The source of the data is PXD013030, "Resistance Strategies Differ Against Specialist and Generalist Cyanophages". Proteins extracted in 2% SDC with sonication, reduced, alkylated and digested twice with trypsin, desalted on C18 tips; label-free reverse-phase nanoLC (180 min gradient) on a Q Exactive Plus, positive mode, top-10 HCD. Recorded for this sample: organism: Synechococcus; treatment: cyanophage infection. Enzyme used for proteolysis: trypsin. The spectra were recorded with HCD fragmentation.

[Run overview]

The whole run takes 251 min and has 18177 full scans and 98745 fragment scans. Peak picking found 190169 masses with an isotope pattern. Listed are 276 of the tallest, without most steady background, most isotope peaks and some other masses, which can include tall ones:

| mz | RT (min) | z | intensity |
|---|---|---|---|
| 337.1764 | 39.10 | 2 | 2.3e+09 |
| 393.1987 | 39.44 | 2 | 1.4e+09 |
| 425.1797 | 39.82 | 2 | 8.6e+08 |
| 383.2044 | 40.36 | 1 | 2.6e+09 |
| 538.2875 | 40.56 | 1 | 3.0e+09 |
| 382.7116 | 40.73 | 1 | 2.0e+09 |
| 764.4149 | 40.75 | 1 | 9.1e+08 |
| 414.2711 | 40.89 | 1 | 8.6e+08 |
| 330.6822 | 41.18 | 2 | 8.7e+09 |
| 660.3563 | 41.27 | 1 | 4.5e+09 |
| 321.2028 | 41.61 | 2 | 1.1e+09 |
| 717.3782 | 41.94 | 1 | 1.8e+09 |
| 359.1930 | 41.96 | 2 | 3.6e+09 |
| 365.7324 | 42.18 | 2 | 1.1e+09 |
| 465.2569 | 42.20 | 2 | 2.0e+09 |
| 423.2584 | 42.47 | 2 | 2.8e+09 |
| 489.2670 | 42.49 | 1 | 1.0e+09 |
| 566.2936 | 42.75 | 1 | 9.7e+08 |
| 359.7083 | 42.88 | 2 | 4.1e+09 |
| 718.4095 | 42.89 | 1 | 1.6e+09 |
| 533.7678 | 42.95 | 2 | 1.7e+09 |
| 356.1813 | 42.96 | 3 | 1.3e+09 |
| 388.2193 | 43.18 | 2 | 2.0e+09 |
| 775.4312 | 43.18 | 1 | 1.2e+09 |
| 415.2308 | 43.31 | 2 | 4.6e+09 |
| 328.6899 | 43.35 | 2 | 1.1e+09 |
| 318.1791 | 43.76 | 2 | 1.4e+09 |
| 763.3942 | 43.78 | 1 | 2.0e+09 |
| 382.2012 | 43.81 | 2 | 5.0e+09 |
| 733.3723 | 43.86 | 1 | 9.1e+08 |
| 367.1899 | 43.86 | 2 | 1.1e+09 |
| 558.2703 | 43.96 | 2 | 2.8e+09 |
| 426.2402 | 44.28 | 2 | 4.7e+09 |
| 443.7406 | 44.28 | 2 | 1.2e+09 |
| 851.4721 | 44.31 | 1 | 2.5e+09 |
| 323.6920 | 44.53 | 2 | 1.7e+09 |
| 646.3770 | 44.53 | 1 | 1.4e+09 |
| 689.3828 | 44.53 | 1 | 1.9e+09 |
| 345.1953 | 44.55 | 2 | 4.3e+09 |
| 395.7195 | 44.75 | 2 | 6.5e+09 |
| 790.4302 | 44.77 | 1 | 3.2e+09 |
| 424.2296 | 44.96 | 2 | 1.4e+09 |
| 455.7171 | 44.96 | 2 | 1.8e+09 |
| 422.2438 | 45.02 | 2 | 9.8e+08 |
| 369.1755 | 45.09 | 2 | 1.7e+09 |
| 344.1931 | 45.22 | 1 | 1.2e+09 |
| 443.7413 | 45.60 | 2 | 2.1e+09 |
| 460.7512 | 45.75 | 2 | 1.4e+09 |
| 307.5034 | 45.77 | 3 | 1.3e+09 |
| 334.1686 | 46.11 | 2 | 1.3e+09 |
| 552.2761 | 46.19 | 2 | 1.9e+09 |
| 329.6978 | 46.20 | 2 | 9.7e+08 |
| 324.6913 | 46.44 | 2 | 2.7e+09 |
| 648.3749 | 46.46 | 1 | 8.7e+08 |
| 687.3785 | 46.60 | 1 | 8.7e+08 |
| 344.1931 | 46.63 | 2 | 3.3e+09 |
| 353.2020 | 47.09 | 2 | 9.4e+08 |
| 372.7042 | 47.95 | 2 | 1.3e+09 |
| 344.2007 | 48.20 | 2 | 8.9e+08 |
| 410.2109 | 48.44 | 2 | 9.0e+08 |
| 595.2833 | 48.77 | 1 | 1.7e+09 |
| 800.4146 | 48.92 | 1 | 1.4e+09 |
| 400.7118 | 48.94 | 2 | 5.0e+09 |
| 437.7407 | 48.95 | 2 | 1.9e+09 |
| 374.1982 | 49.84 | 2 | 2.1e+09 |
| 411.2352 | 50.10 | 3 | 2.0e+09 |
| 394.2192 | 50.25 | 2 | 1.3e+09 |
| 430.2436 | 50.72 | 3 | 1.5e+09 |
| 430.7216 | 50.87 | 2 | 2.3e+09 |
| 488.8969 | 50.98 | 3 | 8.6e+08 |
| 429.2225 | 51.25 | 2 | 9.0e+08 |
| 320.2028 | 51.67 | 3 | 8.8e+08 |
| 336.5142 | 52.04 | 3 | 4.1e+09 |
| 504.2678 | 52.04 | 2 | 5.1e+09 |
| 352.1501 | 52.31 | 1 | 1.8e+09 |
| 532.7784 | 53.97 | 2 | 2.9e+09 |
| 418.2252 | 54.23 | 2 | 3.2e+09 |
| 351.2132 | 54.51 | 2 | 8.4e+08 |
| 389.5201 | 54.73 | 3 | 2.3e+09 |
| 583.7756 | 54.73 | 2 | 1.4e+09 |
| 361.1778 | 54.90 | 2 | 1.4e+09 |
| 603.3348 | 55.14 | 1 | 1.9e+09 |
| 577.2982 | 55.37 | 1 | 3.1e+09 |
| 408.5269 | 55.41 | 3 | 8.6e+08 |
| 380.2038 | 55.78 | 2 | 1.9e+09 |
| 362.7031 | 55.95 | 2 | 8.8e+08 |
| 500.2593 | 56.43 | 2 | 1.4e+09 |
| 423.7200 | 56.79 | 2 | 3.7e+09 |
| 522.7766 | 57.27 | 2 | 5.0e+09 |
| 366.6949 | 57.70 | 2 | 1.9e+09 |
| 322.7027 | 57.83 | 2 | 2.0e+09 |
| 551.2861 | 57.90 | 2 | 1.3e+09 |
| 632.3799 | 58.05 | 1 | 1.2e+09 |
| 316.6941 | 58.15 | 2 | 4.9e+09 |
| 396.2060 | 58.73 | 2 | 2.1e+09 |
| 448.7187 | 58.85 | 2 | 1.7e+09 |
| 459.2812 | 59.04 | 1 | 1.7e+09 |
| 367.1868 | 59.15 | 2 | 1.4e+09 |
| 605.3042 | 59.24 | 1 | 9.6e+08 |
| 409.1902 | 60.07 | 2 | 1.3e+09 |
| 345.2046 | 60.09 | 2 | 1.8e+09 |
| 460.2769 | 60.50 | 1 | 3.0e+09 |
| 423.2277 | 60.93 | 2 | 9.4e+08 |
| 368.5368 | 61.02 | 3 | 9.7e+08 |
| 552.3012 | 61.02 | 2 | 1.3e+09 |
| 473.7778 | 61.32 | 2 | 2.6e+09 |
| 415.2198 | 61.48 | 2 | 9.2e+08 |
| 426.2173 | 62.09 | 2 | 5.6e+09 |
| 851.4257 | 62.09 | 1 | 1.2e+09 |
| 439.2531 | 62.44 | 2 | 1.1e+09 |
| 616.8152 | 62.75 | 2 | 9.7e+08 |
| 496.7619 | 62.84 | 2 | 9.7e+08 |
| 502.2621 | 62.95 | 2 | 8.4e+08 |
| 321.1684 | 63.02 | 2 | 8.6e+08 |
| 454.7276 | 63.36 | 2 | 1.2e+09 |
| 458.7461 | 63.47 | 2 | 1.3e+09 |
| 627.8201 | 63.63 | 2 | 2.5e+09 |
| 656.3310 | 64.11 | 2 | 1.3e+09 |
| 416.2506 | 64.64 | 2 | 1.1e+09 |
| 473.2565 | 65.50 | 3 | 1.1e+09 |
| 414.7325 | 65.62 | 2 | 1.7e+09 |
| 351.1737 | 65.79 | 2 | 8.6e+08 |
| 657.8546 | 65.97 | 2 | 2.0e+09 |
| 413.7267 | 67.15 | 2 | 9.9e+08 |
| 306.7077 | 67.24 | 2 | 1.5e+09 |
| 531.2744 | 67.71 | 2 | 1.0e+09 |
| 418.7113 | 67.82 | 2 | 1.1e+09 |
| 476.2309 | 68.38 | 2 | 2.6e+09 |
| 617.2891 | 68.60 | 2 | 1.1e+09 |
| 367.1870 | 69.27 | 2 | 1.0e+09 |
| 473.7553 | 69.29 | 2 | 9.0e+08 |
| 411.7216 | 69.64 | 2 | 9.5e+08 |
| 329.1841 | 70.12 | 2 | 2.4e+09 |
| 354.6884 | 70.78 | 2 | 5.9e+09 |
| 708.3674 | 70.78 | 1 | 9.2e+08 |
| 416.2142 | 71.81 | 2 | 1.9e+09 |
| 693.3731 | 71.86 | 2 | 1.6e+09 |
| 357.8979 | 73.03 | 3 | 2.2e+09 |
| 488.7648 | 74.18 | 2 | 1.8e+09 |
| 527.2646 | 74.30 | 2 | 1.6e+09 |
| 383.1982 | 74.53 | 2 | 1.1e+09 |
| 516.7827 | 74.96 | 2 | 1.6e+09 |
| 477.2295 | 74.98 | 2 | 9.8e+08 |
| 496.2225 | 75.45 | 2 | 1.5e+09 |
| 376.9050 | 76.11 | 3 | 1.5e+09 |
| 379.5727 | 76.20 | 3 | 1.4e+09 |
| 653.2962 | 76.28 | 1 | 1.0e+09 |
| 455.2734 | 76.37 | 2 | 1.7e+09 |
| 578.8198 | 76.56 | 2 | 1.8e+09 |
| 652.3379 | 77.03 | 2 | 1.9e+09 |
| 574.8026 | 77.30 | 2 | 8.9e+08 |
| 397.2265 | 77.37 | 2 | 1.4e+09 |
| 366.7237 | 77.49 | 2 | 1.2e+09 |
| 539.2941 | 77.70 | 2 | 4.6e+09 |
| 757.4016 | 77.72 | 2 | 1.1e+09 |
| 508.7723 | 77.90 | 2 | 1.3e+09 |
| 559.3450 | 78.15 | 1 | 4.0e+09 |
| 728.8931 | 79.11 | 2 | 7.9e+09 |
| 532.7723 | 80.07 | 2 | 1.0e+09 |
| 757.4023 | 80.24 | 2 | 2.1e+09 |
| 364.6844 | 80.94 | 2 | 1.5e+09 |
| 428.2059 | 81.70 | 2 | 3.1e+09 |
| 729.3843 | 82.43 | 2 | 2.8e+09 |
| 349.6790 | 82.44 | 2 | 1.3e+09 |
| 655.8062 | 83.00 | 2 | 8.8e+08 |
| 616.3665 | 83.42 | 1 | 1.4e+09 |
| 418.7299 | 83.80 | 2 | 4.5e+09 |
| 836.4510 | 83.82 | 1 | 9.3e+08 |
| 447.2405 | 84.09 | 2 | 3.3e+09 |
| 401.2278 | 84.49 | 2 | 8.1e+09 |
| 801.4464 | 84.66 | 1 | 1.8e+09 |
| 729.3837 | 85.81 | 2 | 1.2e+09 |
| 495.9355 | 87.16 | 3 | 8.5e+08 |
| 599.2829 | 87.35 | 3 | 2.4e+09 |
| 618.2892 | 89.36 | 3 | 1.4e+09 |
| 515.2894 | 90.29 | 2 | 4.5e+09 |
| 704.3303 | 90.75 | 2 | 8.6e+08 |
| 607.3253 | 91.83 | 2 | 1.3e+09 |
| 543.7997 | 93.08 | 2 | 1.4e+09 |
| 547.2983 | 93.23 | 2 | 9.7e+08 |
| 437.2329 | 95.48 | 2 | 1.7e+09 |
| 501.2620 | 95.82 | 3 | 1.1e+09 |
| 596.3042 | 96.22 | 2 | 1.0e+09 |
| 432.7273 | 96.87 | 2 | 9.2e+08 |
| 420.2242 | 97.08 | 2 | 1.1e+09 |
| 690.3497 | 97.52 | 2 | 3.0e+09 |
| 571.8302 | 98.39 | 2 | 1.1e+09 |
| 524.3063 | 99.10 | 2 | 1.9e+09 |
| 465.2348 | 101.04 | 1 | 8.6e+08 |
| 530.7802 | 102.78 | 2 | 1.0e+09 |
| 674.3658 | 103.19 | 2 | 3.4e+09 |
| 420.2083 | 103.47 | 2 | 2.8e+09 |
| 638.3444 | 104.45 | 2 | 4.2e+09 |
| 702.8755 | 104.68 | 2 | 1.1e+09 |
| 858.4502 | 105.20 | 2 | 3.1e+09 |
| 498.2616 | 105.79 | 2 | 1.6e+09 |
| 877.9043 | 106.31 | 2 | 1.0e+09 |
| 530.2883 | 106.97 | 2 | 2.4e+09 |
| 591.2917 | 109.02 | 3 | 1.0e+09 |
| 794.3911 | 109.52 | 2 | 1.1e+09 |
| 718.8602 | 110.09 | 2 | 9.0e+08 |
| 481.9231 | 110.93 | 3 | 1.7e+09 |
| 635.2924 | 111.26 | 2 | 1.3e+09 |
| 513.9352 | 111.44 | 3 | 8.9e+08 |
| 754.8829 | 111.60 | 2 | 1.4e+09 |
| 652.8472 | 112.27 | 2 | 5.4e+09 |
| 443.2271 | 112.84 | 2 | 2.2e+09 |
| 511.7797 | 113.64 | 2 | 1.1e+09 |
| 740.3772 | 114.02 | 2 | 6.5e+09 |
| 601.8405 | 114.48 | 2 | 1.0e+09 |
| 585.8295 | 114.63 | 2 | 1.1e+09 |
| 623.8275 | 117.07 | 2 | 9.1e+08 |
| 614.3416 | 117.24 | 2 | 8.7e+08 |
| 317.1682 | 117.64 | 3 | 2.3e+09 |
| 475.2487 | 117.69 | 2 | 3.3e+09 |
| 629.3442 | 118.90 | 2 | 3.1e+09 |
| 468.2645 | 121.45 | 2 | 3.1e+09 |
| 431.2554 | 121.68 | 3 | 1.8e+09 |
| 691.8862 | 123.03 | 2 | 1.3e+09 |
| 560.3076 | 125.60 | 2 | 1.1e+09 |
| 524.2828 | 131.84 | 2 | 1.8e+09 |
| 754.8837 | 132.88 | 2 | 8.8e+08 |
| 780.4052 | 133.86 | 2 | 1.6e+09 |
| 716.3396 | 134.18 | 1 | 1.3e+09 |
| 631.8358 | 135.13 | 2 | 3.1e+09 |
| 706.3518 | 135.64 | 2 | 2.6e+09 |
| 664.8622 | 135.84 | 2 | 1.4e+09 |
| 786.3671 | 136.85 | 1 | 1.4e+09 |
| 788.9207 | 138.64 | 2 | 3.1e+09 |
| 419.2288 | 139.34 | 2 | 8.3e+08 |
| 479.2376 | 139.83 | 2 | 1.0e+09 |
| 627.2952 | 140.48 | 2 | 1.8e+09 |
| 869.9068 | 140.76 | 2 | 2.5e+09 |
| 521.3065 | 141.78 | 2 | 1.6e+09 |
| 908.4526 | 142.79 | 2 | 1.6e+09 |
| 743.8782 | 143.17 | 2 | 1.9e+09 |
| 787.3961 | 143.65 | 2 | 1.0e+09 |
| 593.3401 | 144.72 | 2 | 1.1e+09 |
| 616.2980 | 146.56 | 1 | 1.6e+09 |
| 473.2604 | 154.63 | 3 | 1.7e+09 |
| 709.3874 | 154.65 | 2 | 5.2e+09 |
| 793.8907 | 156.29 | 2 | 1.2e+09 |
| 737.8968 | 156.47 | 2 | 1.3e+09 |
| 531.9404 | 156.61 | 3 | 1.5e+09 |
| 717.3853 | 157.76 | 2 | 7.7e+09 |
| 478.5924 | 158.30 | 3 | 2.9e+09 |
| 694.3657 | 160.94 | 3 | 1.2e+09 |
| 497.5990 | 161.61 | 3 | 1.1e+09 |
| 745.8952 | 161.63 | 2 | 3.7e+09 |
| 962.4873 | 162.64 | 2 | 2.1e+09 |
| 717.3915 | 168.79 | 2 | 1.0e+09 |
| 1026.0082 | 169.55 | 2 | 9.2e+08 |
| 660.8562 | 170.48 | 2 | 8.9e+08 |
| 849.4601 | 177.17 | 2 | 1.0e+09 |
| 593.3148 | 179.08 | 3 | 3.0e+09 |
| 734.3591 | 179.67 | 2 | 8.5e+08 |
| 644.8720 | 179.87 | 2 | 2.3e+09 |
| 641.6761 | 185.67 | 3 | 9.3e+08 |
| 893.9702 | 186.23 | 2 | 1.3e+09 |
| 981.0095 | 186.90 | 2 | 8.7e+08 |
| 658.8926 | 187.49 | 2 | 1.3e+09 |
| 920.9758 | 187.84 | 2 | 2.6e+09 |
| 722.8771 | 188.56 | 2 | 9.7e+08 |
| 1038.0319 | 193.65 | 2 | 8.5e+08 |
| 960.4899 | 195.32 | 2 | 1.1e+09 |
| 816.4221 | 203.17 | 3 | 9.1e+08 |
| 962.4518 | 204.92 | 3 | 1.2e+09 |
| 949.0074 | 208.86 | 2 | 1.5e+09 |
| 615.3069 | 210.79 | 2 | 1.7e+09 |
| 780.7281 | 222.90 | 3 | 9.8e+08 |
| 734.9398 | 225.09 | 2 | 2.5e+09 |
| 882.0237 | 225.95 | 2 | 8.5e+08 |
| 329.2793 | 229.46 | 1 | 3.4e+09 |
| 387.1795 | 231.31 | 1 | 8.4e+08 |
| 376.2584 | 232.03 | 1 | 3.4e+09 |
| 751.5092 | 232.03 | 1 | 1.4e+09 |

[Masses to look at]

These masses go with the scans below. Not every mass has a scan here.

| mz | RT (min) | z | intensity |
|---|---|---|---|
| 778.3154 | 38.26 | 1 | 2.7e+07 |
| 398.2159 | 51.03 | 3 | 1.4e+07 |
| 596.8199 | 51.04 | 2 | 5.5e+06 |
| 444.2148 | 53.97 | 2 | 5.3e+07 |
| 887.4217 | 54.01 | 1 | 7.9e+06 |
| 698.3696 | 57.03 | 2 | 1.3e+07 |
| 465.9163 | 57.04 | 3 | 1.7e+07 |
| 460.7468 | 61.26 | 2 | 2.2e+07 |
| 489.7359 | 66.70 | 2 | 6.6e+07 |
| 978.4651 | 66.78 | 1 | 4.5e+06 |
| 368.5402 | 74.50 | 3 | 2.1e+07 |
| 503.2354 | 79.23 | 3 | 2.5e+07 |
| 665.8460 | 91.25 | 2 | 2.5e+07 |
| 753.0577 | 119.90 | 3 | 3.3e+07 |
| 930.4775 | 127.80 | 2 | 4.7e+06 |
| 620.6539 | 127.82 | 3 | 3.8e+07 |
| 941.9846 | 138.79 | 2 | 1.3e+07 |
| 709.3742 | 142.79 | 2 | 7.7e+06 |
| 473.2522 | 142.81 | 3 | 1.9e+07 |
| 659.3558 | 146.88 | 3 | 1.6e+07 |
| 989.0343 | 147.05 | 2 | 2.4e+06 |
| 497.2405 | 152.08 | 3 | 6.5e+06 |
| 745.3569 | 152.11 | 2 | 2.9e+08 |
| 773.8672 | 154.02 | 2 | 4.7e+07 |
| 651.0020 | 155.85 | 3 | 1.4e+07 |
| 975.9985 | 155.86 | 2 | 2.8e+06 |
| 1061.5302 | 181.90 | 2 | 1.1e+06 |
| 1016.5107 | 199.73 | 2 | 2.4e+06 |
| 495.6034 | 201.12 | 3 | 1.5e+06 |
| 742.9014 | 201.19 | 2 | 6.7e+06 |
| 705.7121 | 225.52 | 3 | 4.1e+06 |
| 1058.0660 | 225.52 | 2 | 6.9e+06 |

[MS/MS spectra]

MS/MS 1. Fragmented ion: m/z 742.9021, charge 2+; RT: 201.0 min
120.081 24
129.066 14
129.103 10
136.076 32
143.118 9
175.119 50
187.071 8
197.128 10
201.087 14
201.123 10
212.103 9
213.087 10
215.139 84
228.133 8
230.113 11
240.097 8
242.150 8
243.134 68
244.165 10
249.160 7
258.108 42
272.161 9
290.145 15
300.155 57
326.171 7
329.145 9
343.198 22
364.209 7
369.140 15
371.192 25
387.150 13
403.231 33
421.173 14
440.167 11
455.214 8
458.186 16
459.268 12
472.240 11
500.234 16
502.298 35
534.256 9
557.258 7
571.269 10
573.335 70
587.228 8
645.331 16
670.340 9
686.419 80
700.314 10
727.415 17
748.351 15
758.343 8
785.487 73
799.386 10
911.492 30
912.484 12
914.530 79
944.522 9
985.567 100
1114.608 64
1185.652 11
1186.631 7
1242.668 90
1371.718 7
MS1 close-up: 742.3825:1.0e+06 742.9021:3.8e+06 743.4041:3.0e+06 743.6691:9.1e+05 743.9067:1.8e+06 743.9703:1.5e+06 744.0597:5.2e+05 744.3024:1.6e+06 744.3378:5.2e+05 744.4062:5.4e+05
Sequence: LEGAEAEVLAVIDR
Confidence: high
Peak identities:
- internal-GA, 129.066
- y1, 175.119
- internal-EG, 187.071
- internal-AE, 201.087
- a2, 215.139
- internal-EGA-H2O, 240.097
- b2, 243.134
- internal-EGA, 258.108
- a3, 272.161
- y2, 290.145
- b3, 300.155
- internal-GAEA, 329.145
- a4, 343.198
- b4, 371.192
- internal-EGAE, 387.150
- y3, 403.231
- a5, 472.240
- b5, 500.234
- y4, 502.298
- b6, 571.269
- y5, 573.335
- y6, 686.419
- b7, 700.314
- y7, 785.487
- b8, 799.386
- y8, 914.530
- y9, 985.567
- y10, 1114.608
- y11, 1185.652
- y12, 1242.668
- y13, 1371.718

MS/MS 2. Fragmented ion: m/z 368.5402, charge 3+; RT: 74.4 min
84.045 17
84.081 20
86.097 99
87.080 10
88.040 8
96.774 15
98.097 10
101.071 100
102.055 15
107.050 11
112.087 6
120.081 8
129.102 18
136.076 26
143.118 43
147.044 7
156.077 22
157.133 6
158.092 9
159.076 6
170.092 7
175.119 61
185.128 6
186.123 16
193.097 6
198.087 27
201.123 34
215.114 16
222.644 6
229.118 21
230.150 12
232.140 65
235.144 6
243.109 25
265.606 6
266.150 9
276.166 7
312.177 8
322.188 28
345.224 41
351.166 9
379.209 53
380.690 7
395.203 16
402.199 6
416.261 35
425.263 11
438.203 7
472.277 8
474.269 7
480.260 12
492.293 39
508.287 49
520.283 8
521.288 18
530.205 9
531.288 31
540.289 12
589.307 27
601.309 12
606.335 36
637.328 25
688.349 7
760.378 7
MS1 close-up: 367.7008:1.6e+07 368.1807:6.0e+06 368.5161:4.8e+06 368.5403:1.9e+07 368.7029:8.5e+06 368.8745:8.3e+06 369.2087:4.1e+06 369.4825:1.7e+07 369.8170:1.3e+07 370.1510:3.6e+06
Sequence: TKEITDALGR
Confidence: high
Peak identities:
- Imm-E-H2O, 84.045
- Imm-K-NH3, 84.081
- Imm-L/I, 86.097
- Imm-D, 88.040
- Imm-E, 102.055
- Imm-R-NH3, 112.087
- y1-NH3, 158.092
- y1, 175.119
- y2-NH3, 215.114
- b2, 230.150
- y2, 232.140
- y5 2+, 266.150
- y3, 345.224
- y4, 416.261
- b4, 472.277
- y5, 531.288
- b6, 688.349

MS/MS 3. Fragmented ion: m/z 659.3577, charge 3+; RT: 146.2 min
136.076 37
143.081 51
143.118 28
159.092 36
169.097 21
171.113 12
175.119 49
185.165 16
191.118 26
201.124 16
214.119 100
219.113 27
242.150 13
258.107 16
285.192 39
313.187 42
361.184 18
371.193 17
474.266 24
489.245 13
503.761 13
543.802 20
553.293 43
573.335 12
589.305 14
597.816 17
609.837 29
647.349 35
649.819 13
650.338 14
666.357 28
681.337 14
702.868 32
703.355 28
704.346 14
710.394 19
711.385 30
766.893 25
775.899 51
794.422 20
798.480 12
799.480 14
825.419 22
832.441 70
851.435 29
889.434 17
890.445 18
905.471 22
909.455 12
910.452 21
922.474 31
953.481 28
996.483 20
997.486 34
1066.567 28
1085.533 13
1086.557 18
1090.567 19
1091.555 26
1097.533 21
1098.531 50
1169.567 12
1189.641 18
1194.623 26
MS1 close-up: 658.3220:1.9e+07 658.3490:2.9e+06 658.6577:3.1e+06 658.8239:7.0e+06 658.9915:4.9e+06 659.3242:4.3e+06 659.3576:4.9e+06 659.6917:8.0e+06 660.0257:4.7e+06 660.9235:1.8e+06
Sequence: AAAVIEQVQLQDHVLADR
Confidence: high
Peak identities:
- b2, 143.081
- internal-AV-CO, 143.118
- internal-AV, 171.113
- y1, 175.119
- b3, 214.119
- internal-QL, 242.150
- internal-EQ, 258.107
- a4, 285.192
- b4, 313.187
- y3, 361.184
- internal-IEQ, 371.193
- y4, 474.266
- y5, 573.335
- y10-NH3 2+, 589.305
- y10 2+, 597.816
- y11 2+, 647.349
- y12-NH3 2+, 702.868
- y6, 710.394
- y12 2+, 711.385
- y13-H2O 2+, 766.893
- y13 2+, 775.899
- y7, 825.419
- y14 2+, 832.441
- y8, 953.481
- y9, 1066.567
- y10, 1194.623

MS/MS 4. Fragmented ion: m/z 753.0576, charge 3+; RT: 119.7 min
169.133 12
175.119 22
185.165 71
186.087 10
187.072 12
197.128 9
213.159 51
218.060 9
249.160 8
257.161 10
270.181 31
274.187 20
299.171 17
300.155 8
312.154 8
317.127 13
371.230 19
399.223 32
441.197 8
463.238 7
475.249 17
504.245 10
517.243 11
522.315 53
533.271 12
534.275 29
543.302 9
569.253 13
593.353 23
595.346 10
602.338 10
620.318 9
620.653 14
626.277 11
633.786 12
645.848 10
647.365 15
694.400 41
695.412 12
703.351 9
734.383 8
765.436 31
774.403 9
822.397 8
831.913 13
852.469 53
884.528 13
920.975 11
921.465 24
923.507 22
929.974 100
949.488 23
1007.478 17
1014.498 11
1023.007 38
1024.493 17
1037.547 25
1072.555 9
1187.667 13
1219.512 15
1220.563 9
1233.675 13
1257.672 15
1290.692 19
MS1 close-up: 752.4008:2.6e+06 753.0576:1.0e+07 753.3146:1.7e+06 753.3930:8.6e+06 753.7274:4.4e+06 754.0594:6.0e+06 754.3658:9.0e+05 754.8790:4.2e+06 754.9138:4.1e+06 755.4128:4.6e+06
Sequence: VLGEPVDEQGPVNASATAPIHR
Confidence: high
Peak identities:
- internal-PV-CO, 169.133
- y1, 175.119
- a2, 185.165
- internal-QG, 186.087
- internal-GE, 187.072
- internal-PV, 197.128
- b2, 213.159
- b3, 270.181
- internal-LGE, 300.155
- internal-PVD, 312.154
- a4, 371.230
- b4, 399.223
- internal-EPVD, 441.197
- y4, 522.315
- internal-PVDEQ, 569.253
- y5, 593.353
- b6, 595.346
- internal-PVDEQG, 626.277
- y13 2+, 645.848
- y6, 694.400
- y7, 765.436
- y15 2+, 774.403
- y16 2+, 831.913
- y8, 852.469
- y18-H2O 2+, 920.975
- y18-NH3 2+, 921.465
- y9, 923.507
- y18 2+, 929.974
- y20-NH3 2+, 1014.498
- y20 2+, 1023.007
- b10, 1024.493
- y10, 1037.547
- y12, 1233.675
- y13, 1290.692

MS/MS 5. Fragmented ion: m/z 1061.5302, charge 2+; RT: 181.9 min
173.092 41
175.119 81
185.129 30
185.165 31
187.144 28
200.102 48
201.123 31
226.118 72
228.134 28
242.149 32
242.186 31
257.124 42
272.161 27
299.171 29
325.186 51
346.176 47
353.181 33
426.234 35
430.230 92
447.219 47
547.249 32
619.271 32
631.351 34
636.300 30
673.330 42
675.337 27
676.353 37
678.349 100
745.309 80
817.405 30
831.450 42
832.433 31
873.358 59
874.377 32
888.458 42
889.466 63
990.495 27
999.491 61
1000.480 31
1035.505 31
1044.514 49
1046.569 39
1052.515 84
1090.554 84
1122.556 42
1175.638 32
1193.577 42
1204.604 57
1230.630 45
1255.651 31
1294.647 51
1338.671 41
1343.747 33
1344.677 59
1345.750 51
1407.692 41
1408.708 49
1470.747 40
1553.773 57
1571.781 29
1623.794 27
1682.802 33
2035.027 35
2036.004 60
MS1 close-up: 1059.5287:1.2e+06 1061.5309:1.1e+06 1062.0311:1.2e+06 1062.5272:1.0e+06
Sequence: QQLESELTASFAGQSDAIAR
Confidence: fairly high
Peak identities:
- y1, 175.119
- b2, 257.124
- b3-NH3, 353.181
- y8, 817.405
- y9, 888.458
- b9, 1000.480
- y10, 1035.505
- precursor-H2O 2+, 1052.515
- y11, 1122.556
- y12, 1193.577
- y13, 1294.647
- y16, 1623.794

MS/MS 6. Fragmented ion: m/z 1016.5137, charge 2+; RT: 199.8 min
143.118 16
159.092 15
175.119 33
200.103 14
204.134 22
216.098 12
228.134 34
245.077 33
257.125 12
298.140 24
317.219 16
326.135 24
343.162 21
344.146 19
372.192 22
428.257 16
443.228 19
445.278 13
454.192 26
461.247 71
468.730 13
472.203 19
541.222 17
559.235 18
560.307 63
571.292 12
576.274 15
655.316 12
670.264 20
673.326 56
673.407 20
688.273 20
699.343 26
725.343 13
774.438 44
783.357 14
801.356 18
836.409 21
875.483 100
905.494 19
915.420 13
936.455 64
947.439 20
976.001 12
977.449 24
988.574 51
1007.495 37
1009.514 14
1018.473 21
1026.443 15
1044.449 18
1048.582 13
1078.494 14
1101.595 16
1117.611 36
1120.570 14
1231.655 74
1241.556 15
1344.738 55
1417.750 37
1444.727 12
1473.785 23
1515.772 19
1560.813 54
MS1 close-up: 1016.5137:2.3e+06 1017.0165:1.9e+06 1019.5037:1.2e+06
Sequence: not identified

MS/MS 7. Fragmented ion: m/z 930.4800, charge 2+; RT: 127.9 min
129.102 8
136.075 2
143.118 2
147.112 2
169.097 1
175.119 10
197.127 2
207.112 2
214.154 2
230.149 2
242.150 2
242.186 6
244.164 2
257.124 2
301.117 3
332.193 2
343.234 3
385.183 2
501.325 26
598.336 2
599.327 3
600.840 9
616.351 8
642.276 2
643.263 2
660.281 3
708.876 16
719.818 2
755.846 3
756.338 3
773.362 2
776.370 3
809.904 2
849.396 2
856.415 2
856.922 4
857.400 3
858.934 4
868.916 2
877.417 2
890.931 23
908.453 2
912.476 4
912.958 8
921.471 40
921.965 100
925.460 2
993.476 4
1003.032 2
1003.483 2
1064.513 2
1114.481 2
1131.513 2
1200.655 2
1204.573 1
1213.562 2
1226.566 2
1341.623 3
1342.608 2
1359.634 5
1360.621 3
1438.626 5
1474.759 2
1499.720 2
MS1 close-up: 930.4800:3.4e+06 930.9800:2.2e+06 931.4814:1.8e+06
Sequence: QLSDTDITEQIN[Deamidated]GLRR
Confidence: high
Peak identities:
- y1, 175.119
- a2, 214.154
- b2, 242.150
- y4, 501.325
- y5-NH3, 599.327
- y10 2+, 600.840
- y5, 616.351
- b6-H2O, 642.276
- b6-NH3, 643.263
- b6, 660.281
- y12 2+, 708.876
- b7-NH3, 756.338
- b7, 773.362
- y14 2+, 809.904
- precursor-H2O 2+, 921.471
- precursor-NH3 2+, 921.965
- b10-NH3, 1114.481
- b10, 1131.513
- y10, 1200.655
- b12-H2O, 1341.623
- b12-NH3, 1342.608
- b12, 1359.634

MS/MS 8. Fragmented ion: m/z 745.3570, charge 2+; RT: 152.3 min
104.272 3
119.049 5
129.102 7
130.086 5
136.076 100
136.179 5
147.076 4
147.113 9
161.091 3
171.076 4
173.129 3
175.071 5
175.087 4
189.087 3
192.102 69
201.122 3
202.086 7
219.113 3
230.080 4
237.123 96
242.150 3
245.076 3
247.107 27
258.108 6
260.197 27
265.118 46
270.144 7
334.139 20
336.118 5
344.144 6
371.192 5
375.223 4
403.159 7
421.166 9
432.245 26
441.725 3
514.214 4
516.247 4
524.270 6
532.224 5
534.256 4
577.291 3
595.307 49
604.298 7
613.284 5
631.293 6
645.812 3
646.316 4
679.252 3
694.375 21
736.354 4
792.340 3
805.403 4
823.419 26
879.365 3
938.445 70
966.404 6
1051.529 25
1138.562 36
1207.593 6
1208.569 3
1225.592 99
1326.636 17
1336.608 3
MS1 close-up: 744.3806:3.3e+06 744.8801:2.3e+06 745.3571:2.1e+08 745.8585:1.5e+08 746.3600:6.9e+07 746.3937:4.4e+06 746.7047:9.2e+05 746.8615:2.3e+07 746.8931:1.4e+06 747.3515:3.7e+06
Sequence: YTSSLDEVYGDLK
Confidence: high
Peak identities:
- y1-H2O, 129.102
- y1-NH3, 130.086
- Imm-Y, 136.076
- internal-SS-CO, 147.076
- y1, 147.113
- internal-TS-CO, 161.091
- internal-TS-H2O, 171.076
- internal-SL-CO, 173.129
- internal-SS, 175.071
- internal-TS, 189.087
- internal-SL, 201.122
- a2, 237.123
- internal-DE, 245.076
- b2-H2O, 247.107
- y2, 260.197
- b2, 265.118
- b3-H2O, 334.139
- internal-YGD, 336.118
- internal-DEV, 344.144
- y3, 375.223
- y4, 432.245
- b5-H2O, 534.256
- y5, 595.307
- y11-H2O 2+, 604.298
- y6, 694.375
- precursor-H2O 2+, 736.354
- y7-H2O, 805.403
- y7, 823.419
- y8, 938.445
- y9, 1051.529
- y10, 1138.562
- y11-H2O, 1207.593
- y11-NH3, 1208.569
- y11, 1225.592
- y12, 1326.636

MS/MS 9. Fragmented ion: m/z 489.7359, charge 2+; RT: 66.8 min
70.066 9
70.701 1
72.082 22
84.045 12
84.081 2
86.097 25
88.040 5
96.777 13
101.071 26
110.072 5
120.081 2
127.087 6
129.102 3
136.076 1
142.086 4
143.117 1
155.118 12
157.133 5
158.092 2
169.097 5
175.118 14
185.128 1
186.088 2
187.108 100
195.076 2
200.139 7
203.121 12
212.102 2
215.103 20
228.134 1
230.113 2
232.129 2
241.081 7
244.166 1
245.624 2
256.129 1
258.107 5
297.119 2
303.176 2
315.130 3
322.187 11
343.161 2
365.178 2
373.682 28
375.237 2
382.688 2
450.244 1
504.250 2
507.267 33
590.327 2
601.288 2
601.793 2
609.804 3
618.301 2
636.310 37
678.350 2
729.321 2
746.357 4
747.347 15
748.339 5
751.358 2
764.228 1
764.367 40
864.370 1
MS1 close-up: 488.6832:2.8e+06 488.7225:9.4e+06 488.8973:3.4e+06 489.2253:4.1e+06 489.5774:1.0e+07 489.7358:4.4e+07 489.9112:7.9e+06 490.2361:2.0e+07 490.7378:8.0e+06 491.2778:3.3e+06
Sequence: DVQEGQFR
Confidence: high
Peak identities:
- Imm-V, 72.082
- Imm-E-H2O, 84.045
- a1, 88.040
- Imm-Q, 101.071
- Imm-F, 120.081
- y1-NH3, 158.092
- y1, 175.118
- internal-GQ, 186.088
- a2, 187.108
- internal-VQ-CO, 200.139
- b2, 215.103
- internal-VQ, 228.134
- internal-QE-CO, 230.113
- y4-NH3 2+, 245.624
- internal-QE, 258.107
- internal-QEG-H2O, 297.119
- internal-QEG, 315.130
- y2, 322.187
- b3, 343.161
- y6-H2O 2+, 373.682
- y6 2+, 382.688
- y3, 450.244
- y4, 507.267
- y5-H2O, 618.301
- y5, 636.310
- y6-H2O, 746.357
- y6-NH3, 747.347
- y6, 764.367

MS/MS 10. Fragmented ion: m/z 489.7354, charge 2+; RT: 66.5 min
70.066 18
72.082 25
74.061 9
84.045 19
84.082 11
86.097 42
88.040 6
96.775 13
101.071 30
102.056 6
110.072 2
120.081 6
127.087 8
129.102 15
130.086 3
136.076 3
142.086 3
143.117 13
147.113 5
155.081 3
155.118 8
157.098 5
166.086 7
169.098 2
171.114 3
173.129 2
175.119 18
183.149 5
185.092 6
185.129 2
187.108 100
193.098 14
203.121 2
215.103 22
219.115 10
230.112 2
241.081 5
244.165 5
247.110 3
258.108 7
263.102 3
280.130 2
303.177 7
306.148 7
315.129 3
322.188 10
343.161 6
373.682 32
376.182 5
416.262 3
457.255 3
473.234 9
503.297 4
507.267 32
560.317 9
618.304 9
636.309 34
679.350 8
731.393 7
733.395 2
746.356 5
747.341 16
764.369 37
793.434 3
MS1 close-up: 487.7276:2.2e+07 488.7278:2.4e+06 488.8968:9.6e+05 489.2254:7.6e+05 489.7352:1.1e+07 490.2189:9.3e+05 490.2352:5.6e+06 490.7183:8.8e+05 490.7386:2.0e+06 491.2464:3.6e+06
Same precursor as scan 9 and at about the same time. Recurring here: scan 9's b2, b3, y1, y2, y4, y5 and y6.
Sequence: DVQEGQFR
Confidence: high
Peak identities:
- Imm-V, 72.082
- Imm-E-H2O, 84.045
- a1, 88.040
- Imm-Q, 101.071
- Imm-E, 102.056
- Imm-F, 120.081
- y1, 175.119
- a2, 187.108
- b2, 215.103
- internal-QE-CO, 230.112
- internal-QE, 258.108
- internal-QEG, 315.129
- y2, 322.188
- b3, 343.161
- y6-H2O 2+, 373.682
- y4, 507.267
- y5-H2O, 618.304
- y5, 636.309
- y6-H2O, 746.356
- y6-NH3, 747.341
- y6, 764.369

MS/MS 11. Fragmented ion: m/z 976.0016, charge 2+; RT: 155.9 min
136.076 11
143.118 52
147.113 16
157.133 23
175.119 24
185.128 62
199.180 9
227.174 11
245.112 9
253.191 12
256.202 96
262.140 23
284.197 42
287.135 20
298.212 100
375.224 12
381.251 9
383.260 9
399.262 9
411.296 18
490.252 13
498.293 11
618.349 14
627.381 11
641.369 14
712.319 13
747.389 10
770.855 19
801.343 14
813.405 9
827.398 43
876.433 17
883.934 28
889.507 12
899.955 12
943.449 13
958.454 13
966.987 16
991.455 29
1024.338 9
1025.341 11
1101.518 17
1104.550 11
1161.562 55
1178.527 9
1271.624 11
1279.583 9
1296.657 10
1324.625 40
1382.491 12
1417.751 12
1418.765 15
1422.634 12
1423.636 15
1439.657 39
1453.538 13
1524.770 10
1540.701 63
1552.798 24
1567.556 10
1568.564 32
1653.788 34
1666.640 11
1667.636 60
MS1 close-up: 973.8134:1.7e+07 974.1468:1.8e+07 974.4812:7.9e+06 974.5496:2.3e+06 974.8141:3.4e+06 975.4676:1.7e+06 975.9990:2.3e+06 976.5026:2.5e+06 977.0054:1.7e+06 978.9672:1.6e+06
Sequence: ALILTDYGIDEEKDIDK
Confidence: high
Peak identities:
- Imm-Y, 136.076
- y1, 147.113
- a2, 157.133
- b2, 185.128
- internal-LI-CO, 199.180
- internal-LI, 227.174
- y2-NH3, 245.112
- y2, 262.140
- b3, 298.212
- y3, 375.224
- b4, 411.296
- y4, 490.252
- y5, 618.349
- y6, 747.389
- y13 2+, 770.855
- y14 2+, 827.398
- y7, 876.433
- y15 2+, 883.934
- precursor-H2O 2+, 966.987
- y8, 991.455
- y9, 1104.550
- y10, 1161.562
- y11, 1324.625
- y12-NH3, 1422.634
- y12-NH3 isotope, 1423.636
- y12, 1439.657
- y13, 1540.701
- y14, 1653.788

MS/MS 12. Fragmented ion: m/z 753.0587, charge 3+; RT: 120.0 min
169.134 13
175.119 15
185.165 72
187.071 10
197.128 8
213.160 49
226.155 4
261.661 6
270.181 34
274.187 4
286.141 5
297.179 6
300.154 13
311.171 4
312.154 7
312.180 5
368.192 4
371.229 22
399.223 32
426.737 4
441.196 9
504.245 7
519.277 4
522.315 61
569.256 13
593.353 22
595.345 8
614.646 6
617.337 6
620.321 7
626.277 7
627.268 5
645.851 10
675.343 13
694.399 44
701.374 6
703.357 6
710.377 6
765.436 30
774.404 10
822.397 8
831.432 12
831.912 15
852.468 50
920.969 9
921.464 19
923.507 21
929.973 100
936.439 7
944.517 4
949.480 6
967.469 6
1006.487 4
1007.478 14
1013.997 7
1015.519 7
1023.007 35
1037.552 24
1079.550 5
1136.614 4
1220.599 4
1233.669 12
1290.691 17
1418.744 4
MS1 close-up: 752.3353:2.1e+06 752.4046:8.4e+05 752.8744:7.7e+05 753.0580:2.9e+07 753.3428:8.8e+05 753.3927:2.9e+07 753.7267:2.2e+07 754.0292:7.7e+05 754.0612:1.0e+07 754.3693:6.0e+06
The same precursor as scan 4 and at about the same time. The peaks in common include scan 4's y10, y12, y13, y13 2+, y15 2+, y16 2+, y18 2+ and y20 2+.
Sequence: VLGEPVDEQGPVNASATAPIHR
Confidence: high
Peak identities:
- internal-PV-CO, 169.134
- y1, 175.119
- a2, 185.165
- internal-GE, 187.071
- internal-PV, 197.128
- b2, 213.160
- y4 2+, 261.661
- b3, 270.181
- y5 2+, 297.179
- internal-LGE, 300.154
- internal-PVN, 311.171
- internal-PVD, 312.154
- y2, 312.180
- internal-GPVN, 368.192
- a4, 371.229
- b4, 399.223
- y8 2+, 426.737
- internal-EPVD, 441.196
- y10 2+, 519.277
- y4, 522.315
- internal-PVDEQ, 569.256
- y5, 593.353
- b6, 595.345
- y12 2+, 617.337
- internal-PVDEQG, 626.277
- y13 2+, 645.851
- y6, 694.399
- b7, 710.377
- y7, 765.436
- y15 2+, 774.404
- y16 2+, 831.912
- y8, 852.468
- y18-H2O 2+, 920.969
- y18-NH3 2+, 921.464
- y9, 923.507
- y18 2+, 929.973
- b9, 967.469
- b10-H2O, 1006.487
- y20-H2O 2+, 1013.997
- y20 2+, 1023.007
- y10, 1037.552
- y21 2+, 1079.550
- y11, 1136.614
- y12, 1233.669
- y13, 1290.691
- y14, 1418.744

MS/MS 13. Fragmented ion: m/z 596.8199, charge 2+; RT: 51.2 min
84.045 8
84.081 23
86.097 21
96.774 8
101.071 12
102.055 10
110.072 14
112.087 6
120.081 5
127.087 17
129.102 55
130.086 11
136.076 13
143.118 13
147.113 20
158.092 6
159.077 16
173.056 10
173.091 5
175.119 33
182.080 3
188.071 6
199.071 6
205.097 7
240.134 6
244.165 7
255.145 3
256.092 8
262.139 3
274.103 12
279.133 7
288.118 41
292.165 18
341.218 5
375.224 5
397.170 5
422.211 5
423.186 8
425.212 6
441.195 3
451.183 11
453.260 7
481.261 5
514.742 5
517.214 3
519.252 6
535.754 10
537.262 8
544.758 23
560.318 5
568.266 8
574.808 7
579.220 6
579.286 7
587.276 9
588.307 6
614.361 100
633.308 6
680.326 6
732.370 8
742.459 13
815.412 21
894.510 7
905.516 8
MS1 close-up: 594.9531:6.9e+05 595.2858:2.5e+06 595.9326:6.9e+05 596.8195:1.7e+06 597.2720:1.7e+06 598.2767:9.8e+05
Sequence: TGEYKPVTAAR
Confidence: high
Peak identities:
- Imm-E-H2O, 84.045
- Imm-K-NH3, 84.081
- Imm-E, 102.055
- Imm-R-NH3, 112.087
- Imm-Y, 136.076
- y1-NH3, 158.092
- b2, 159.077
- y1, 175.119
- b3, 288.118
- a4, 423.186
- b4, 451.183
- y8 2+, 453.260
- b5, 579.286
- precursor-NH3 2+, 588.307
- y6, 614.361
- y7, 742.459
- y8, 905.516

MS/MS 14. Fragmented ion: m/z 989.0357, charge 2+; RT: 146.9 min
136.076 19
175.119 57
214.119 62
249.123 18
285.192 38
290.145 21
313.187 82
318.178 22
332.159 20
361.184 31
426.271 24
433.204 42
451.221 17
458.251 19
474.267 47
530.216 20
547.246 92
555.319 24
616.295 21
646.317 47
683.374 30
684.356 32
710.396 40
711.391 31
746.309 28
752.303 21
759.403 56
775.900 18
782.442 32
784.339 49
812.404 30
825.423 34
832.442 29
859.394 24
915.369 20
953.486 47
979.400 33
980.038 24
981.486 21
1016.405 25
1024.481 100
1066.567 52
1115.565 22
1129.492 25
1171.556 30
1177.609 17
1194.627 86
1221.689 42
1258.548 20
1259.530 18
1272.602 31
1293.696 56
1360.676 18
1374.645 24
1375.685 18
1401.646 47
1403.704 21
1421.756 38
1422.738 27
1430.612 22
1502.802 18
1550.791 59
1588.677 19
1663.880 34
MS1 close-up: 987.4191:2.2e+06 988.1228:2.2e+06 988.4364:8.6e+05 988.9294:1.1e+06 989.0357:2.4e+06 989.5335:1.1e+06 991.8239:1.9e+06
Sequence: AAAVIEQVQLQDHVLADR with an M+1 precursor
Confidence: high
Peak identities:
- y1, 175.119
- b3, 214.119
- a4, 285.192
- y2, 290.145
- b4, 313.187
- y3, 361.184
- b5, 426.271
- y4, 474.267
- b6, 555.319
- b7, 683.374
- y6, 710.396
- y13 2+, 775.900
- b8, 782.442
- y7, 825.423
- y14 2+, 832.442
- y8, 953.486
- y9, 1066.567
- y10-NH3, 1177.609
- y10, 1194.627
- y11, 1293.696
- y12, 1421.756
- b14, 1502.802
- y13, 1550.791
- y14, 1663.880

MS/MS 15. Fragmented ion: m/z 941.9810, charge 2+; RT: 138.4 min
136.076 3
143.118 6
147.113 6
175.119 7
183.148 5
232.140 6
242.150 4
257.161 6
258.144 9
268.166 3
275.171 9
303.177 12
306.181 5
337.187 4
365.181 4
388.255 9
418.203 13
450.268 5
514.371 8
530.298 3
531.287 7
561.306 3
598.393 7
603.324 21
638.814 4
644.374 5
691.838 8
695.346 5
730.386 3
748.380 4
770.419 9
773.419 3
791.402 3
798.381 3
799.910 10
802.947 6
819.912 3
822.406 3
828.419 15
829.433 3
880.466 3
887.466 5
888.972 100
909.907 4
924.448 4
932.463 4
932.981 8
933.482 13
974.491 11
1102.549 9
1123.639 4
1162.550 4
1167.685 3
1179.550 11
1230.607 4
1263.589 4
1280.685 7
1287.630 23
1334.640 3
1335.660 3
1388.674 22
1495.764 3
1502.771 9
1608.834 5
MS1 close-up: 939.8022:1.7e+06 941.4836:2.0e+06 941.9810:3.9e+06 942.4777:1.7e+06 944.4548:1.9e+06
Sequence: LNGPITGQQSNELLDAGR
Confidence: high
Peak identities:
- y1, 175.119
- y2, 232.140
- a3, 257.161
- internal-GPI, 268.166
- y3, 303.177
- b4-NH3, 365.181
- y4, 418.203
- y5, 531.287
- y6, 644.374
- y7, 773.419
- y15-NH3 2+, 791.402
- y15 2+, 799.910
- y16-NH3 2+, 819.912
- y16 2+, 828.419
- y8, 887.466
- precursor-H2O 2+, 932.981
- precursor-NH3 2+, 933.482
- y9, 974.491
- y10, 1102.549
- y11, 1230.607
- y12, 1287.630
- b13-NH3, 1335.660
- y13, 1388.674

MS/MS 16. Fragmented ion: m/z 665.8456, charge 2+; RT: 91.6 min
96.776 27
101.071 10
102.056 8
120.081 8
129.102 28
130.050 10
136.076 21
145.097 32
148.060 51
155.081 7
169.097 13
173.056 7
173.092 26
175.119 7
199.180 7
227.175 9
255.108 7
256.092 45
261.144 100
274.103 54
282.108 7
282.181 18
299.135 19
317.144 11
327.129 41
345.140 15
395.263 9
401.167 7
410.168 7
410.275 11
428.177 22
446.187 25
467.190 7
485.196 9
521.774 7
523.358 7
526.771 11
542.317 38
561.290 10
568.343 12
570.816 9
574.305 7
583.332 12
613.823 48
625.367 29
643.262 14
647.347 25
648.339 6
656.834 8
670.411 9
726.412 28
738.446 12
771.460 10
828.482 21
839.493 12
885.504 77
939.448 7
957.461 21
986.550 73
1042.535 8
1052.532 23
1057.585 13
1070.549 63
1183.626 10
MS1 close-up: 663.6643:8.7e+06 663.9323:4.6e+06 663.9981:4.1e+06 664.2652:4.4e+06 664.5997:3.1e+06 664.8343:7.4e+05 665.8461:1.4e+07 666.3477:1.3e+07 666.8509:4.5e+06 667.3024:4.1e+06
Sequence: GDTATGGTKPAILE
Confidence: high
Peak identities:
- Imm-E, 102.056
- y1-H2O, 130.050
- internal-TA-CO, 145.097
- y1, 148.060
- internal-TA-H2O, 155.081
- internal-PA, 169.097
- b2, 173.056
- internal-TA, 173.092
- internal-IL-CO, 199.180
- internal-IL, 227.175
- b3-H2O, 256.092
- y2, 261.144
- b3, 274.103
- internal-PAI, 282.181
- a4, 317.144
- b4-H2O, 327.129
- b4, 345.140
- internal-PAIL, 395.263
- internal-KPAI, 410.275
- b5-H2O, 428.177
- b5, 446.187
- b6-H2O, 485.196
- b12-H2O 2+, 526.771
- y5, 542.317
- y12-H2O 2+, 570.816
- b8-H2O, 643.262
- precursor-H2O 2+, 656.834
- y6, 670.411
- y7, 771.460
- y8, 828.482
- y9, 885.504
- b11-H2O, 939.448
- b11, 957.461
- y10, 986.550
- b12-H2O, 1052.532
- y11, 1057.585
- b12, 1070.549
- b13, 1183.626

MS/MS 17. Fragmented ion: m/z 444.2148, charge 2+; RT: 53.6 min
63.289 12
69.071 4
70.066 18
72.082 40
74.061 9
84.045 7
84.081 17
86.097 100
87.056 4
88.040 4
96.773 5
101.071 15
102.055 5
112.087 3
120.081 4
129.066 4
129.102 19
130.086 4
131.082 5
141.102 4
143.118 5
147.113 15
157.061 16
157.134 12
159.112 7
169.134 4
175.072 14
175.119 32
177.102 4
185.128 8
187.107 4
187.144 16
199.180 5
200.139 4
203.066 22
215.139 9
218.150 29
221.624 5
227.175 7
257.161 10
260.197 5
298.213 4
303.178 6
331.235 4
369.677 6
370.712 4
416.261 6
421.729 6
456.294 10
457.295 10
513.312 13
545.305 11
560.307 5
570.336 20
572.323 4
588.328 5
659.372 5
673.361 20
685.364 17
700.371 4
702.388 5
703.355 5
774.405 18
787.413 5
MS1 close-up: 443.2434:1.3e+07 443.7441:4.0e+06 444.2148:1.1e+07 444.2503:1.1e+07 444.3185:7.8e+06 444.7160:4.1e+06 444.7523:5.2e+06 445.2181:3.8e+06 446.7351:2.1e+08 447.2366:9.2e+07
Sequence: SDDGPLQR
Confidence: high
Peak identities:
- Imm-P, 70.066
- Imm-Q-NH3, 84.045
- Imm-L/I, 86.097
- Imm-D, 88.040
- Imm-Q, 101.071
- Imm-R-NH3, 112.087
- a2, 175.072
- y1, 175.119
- b2, 203.066
- y4 2+, 257.161
- y2, 303.178
- y3, 416.261
- y4, 513.312
- y5, 570.336
- y6, 685.364

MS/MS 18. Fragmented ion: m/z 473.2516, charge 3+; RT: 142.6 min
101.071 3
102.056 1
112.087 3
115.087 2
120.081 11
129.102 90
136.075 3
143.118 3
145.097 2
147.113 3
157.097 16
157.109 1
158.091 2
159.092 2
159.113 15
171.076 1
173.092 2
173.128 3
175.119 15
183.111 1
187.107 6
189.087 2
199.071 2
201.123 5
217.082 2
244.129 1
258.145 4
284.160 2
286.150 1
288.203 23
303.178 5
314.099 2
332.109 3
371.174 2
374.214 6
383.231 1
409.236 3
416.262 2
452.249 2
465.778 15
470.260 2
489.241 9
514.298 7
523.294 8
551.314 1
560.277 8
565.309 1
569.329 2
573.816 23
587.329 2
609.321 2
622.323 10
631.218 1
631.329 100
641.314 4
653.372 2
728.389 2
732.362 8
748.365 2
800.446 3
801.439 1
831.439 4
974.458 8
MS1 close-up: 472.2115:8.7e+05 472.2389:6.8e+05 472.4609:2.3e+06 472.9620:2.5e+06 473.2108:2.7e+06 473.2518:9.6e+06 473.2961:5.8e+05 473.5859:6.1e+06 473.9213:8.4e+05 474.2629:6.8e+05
Sequence: GVDTDLFRPELR
Confidence: high
Peak identities:
- Imm-E, 102.056
- Imm-R-NH3, 112.087
- Imm-F, 120.081
- a2, 129.102
- b2, 157.097
- y1-H2O, 157.109
- y1-NH3, 158.091
- y1, 175.119
- internal-DT-CO, 189.087
- internal-DT-H2O, 199.071
- internal-DT, 217.082
- a3, 244.129
- y2, 288.203
- internal-DTD-H2O, 314.099
- internal-DTD, 332.109
- y6 2+, 409.236
- y7 2+, 465.778
- y4, 514.298
- y8 2+, 523.294
- y9-NH3 2+, 565.309
- y9 2+, 573.816
- b11 2+, 622.323
- y10 2+, 631.329
- y5-NH3, 653.372
- y6-NH3, 800.446
Another precursor seems to contribute: SVVTTVVTAADAAGR [z=3] - b2 187.107, y3 303.178, y4 374.214, y5 489.241, y6 560.277, y8 732.362

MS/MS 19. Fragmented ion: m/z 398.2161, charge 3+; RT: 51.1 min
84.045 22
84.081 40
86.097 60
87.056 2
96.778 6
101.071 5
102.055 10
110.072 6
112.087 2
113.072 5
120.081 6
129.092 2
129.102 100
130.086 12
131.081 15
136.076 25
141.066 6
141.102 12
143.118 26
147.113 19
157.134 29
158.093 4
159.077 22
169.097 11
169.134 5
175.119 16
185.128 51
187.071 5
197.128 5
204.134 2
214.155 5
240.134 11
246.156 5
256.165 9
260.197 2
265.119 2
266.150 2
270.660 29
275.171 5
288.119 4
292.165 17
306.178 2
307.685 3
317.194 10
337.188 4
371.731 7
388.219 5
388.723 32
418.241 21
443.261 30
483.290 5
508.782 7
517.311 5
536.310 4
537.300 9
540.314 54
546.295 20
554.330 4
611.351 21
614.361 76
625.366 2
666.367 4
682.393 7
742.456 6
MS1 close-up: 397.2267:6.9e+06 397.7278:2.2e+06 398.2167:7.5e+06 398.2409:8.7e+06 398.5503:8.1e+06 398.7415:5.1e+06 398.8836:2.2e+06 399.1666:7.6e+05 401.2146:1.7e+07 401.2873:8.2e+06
The same neutral mass as scan 13, in a different charge state and at about the same time. The peaks in common include scan 13's b2, b3, y1, y6 and y7.
Sequence: TGEYKPVTAAR
Confidence: high
Peak identities:
- Imm-E-H2O, 84.045
- Imm-K-NH3, 84.081
- Imm-E, 102.055
- Imm-R-NH3, 112.087
- a2, 131.081
- Imm-Y, 136.076
- b2-H2O, 141.066
- y1-NH3, 158.093
- b2, 159.077
- y1, 175.119
- y2, 246.156
- b3, 288.119
- y6 2+, 307.685
- y3, 317.194
- y7 2+, 371.731
- y4, 418.241
- y9-H2O 2+, 508.782
- y5, 517.311
- y10 2+, 546.295
- y6, 614.361
- y7, 742.456

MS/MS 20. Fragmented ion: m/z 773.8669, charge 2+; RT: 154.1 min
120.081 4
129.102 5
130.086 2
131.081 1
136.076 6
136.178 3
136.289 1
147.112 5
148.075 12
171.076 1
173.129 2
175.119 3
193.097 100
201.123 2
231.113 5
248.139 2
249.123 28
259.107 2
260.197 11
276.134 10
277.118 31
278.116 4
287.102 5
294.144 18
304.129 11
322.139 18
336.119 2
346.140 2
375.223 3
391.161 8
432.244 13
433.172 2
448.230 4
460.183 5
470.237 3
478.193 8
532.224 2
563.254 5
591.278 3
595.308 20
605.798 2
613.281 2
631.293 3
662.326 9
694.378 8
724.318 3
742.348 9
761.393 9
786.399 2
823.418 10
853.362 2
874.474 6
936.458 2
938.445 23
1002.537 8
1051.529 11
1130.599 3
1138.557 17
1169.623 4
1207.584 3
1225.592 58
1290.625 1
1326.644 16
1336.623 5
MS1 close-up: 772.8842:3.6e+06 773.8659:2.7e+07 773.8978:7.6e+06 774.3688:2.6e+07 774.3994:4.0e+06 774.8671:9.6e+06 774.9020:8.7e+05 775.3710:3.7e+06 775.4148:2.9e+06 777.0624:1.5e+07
Relative to scan 8, the neutral mass is about 57.02 Da heavier. Recurring here: scan 8's y5, y6, y7, y8, y9, y10, y11 and y12. Moved by the same mass: that scan's b2 to 322.139.
Sequence: [Carbamidomethyl]-YTSSLDEVYGDLK
Confidence: medium
Peak identities:
- y1-H2O, 129.102
- y1-NH3, 130.086
- Imm-Y, 136.076
- y1, 147.112
- internal-SL-CO, 173.129
- a1, 193.097
- internal-SL, 201.123
- y2, 260.197
- a2, 294.144
- b2-H2O, 304.129
- b2, 322.139
- internal-YGD, 336.119
- y3, 375.223
- b3-H2O, 391.161
- y4, 432.244
- b4-H2O, 478.193
- b5-H2O, 591.278
- y5, 595.308
- y6, 694.378
- b6, 724.318
- y7, 823.418
- b7, 853.362
- y8, 938.445
- y9, 1051.529
- y10, 1138.557
- y11-H2O, 1207.584
- y11, 1225.592
- y12, 1326.644

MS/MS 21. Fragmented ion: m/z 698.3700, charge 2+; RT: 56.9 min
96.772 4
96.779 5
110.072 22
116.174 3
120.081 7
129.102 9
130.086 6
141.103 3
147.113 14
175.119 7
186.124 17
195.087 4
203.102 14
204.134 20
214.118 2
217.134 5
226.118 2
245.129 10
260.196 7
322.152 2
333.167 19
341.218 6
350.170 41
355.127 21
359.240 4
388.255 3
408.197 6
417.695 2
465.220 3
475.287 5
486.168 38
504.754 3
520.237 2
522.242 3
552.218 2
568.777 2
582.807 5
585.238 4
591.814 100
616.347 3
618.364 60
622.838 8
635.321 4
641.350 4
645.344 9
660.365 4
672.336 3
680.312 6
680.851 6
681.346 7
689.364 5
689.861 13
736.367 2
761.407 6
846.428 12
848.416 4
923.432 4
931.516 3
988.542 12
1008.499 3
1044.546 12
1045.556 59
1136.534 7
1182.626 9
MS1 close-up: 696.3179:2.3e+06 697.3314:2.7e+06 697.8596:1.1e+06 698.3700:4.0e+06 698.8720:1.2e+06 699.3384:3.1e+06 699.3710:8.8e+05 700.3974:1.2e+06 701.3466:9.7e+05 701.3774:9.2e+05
Sequence: NVHGGGLTGQSGAIK
Confidence: high
Peak identities:
- Imm-H, 110.072
- y1-H2O, 129.102
- y1-NH3, 130.086
- y1, 147.113
- a2, 186.124
- internal-HG, 195.087
- b2, 214.118
- y2, 260.196
- b3-H2O, 333.167
- y4, 388.255
- b4, 408.197
- b5, 465.220
- y5, 475.287
- b11 2+, 504.754
- b6, 522.242
- b13 2+, 568.777
- y13-H2O 2+, 582.807
- y13 2+, 591.814
- b7, 635.321
- y14 2+, 641.350
- y7, 660.365
- precursor-H2O 2+, 689.364
- precursor-NH3 2+, 689.861
- b8, 736.367
- y8, 761.407
- y10, 931.516
- y11, 988.542
- b11, 1008.499
- y12, 1045.556
- b13, 1136.534
- y13, 1182.626

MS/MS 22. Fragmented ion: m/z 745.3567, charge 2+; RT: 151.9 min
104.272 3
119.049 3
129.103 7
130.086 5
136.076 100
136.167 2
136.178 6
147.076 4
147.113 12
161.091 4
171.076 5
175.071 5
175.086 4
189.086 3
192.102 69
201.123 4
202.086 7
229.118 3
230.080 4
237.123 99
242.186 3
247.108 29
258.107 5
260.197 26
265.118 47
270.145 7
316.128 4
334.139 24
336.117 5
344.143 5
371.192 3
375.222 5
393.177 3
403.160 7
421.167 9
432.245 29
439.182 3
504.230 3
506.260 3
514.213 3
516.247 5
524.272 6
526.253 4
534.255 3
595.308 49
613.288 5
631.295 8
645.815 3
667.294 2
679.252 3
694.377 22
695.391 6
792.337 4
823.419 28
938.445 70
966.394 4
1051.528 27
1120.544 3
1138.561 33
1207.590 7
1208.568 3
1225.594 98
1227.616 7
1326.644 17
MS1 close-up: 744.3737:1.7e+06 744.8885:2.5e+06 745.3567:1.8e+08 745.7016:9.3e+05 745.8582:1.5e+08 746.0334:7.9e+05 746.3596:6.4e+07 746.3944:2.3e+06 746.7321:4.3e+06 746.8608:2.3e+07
Same precursor as scan 8 and at about the same time. The peaks in common include scan 8's y5, y6, y7, y8, y9, y10, y11 and y12.
Sequence: YTSSLDEVYGDLK
Confidence: high
Peak identities:
- y1-H2O, 129.103
- y1-NH3, 130.086
- Imm-Y, 136.076
- internal-SS-CO, 147.076
- y1, 147.113
- internal-TS-CO, 161.091
- internal-TS-H2O, 171.076
- internal-SS, 175.071
- internal-TS, 189.086
- internal-SL, 201.123
- internal-LD, 229.118
- a2, 237.123
- y2-H2O, 242.186
- b2-H2O, 247.108
- y2, 260.197
- b2, 265.118
- b3-H2O, 334.139
- internal-YGD, 336.117
- internal-DEV, 344.143
- y3, 375.222
- b4-H2O, 421.167
- y4, 432.245
- b4, 439.182
- b5-H2O, 534.255
- y5, 595.308
- b6, 667.294
- y6, 694.377
- y7, 823.419
- y8, 938.445
- y9, 1051.528
- y10-H2O, 1120.544
- y10, 1138.561
- y11-H2O, 1207.590
- y11-NH3, 1208.568
- y11, 1225.594
- y12, 1326.644

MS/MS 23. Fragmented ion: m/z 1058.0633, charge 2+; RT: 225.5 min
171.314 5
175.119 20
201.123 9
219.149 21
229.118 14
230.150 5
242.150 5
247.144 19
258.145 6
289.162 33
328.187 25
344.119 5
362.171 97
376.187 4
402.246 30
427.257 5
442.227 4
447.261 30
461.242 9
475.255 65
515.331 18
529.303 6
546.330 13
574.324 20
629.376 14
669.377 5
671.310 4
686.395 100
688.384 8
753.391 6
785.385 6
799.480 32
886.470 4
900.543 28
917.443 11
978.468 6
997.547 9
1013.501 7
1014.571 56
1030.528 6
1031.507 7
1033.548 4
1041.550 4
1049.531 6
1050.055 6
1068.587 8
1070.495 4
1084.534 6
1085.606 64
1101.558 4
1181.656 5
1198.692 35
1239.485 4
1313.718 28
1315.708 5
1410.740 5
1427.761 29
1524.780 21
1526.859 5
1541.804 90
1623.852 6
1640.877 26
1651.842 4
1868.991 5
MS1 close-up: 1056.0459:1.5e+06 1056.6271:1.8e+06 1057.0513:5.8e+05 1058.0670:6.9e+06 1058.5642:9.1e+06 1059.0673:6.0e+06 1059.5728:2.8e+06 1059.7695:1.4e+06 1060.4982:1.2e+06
Sequence: FVDLVNNDLANTIGNLLNR
Confidence: high
Peak identities:
- y1, 175.119
- internal-DL-CO, 201.123
- a2, 219.149
- internal-DL, 229.118
- b2, 247.144
- y2, 289.162
- internal-VDL, 328.187
- internal-NND, 344.119
- b3, 362.171
- y3, 402.246
- internal-VDLV, 427.257
- internal-DLVN, 442.227
- a4, 447.261
- b4, 475.255
- y4, 515.331
- a5, 546.330
- b5, 574.324
- y5, 629.376
- y6, 686.395
- b7-NH3, 785.385
- y7, 799.480
- b8, 917.443
- y9-NH3, 997.547
- b9-NH3, 1013.501
- y9, 1014.571
- b9, 1030.528
- y10-NH3, 1068.587
- b10-NH3, 1084.534
- y10, 1085.606
- b10, 1101.558
- y11-NH3, 1181.656
- y11, 1198.692
- y12, 1313.718
- y13-NH3, 1410.740
- y13, 1427.761
- y14-NH3, 1524.780
- y14, 1541.804
- y15-NH3, 1623.852
- y15, 1640.877
- y17, 1868.991

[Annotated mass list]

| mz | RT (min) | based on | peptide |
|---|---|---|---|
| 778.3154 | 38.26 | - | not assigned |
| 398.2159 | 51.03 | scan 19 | TGEYKPVTAAR |
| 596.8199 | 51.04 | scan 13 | TGEYKPVTAAR |
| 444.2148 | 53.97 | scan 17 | SDDGPLQR |
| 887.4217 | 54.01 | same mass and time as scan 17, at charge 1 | SDDGPLQR |
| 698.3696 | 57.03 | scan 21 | NVHGGGLTGQSGAIK |
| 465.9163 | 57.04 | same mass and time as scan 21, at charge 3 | NVHGGGLTGQSGAIK |
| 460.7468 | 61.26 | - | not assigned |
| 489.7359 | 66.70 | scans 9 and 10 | DVQEGQFR |
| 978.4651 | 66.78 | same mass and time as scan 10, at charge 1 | DVQEGQFR |
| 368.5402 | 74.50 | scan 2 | TKEITDALGR |
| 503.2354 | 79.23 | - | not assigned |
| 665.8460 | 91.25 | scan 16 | GDTATGGTKPAILE |
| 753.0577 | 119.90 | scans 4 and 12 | VLGEPVDEQGPVNASATAPIHR |
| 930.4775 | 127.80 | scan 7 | QLSDTDITEQIN[Deamidated]GLRR |
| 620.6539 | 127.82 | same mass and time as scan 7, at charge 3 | QLSDTDITEQIN[Deamidated]GLRR |
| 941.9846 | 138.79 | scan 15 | LNGPITGQQSNELLDAGR |
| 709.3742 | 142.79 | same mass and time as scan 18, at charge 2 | GVDTDLFRPELR |
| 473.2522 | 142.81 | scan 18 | GVDTDLFRPELR |
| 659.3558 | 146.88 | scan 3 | AAAVIEQVQLQDHVLADR |
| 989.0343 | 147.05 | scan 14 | AAAVIEQVQLQDHVLADR with an M+1 precursor |
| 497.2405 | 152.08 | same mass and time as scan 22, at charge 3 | YTSSLDEVYGDLK |
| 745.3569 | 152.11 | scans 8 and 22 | YTSSLDEVYGDLK |
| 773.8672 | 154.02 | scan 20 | [Carbamidomethyl]-YTSSLDEVYGDLK (uncertain) |
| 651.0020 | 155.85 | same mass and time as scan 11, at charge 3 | ALILTDYGIDEEKDIDK |
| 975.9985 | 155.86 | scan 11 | ALILTDYGIDEEKDIDK |
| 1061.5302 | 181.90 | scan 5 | QQLESELTASFAGQSDAIAR |
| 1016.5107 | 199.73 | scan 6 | not assigned |
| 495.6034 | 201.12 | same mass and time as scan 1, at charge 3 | LEGAEAEVLAVIDR |
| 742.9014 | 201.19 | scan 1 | LEGAEAEVLAVIDR |
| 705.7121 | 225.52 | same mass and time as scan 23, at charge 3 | FVDLVNNDLANTIGNLLNR |
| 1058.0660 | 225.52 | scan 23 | FVDLVNNDLANTIGNLLNR |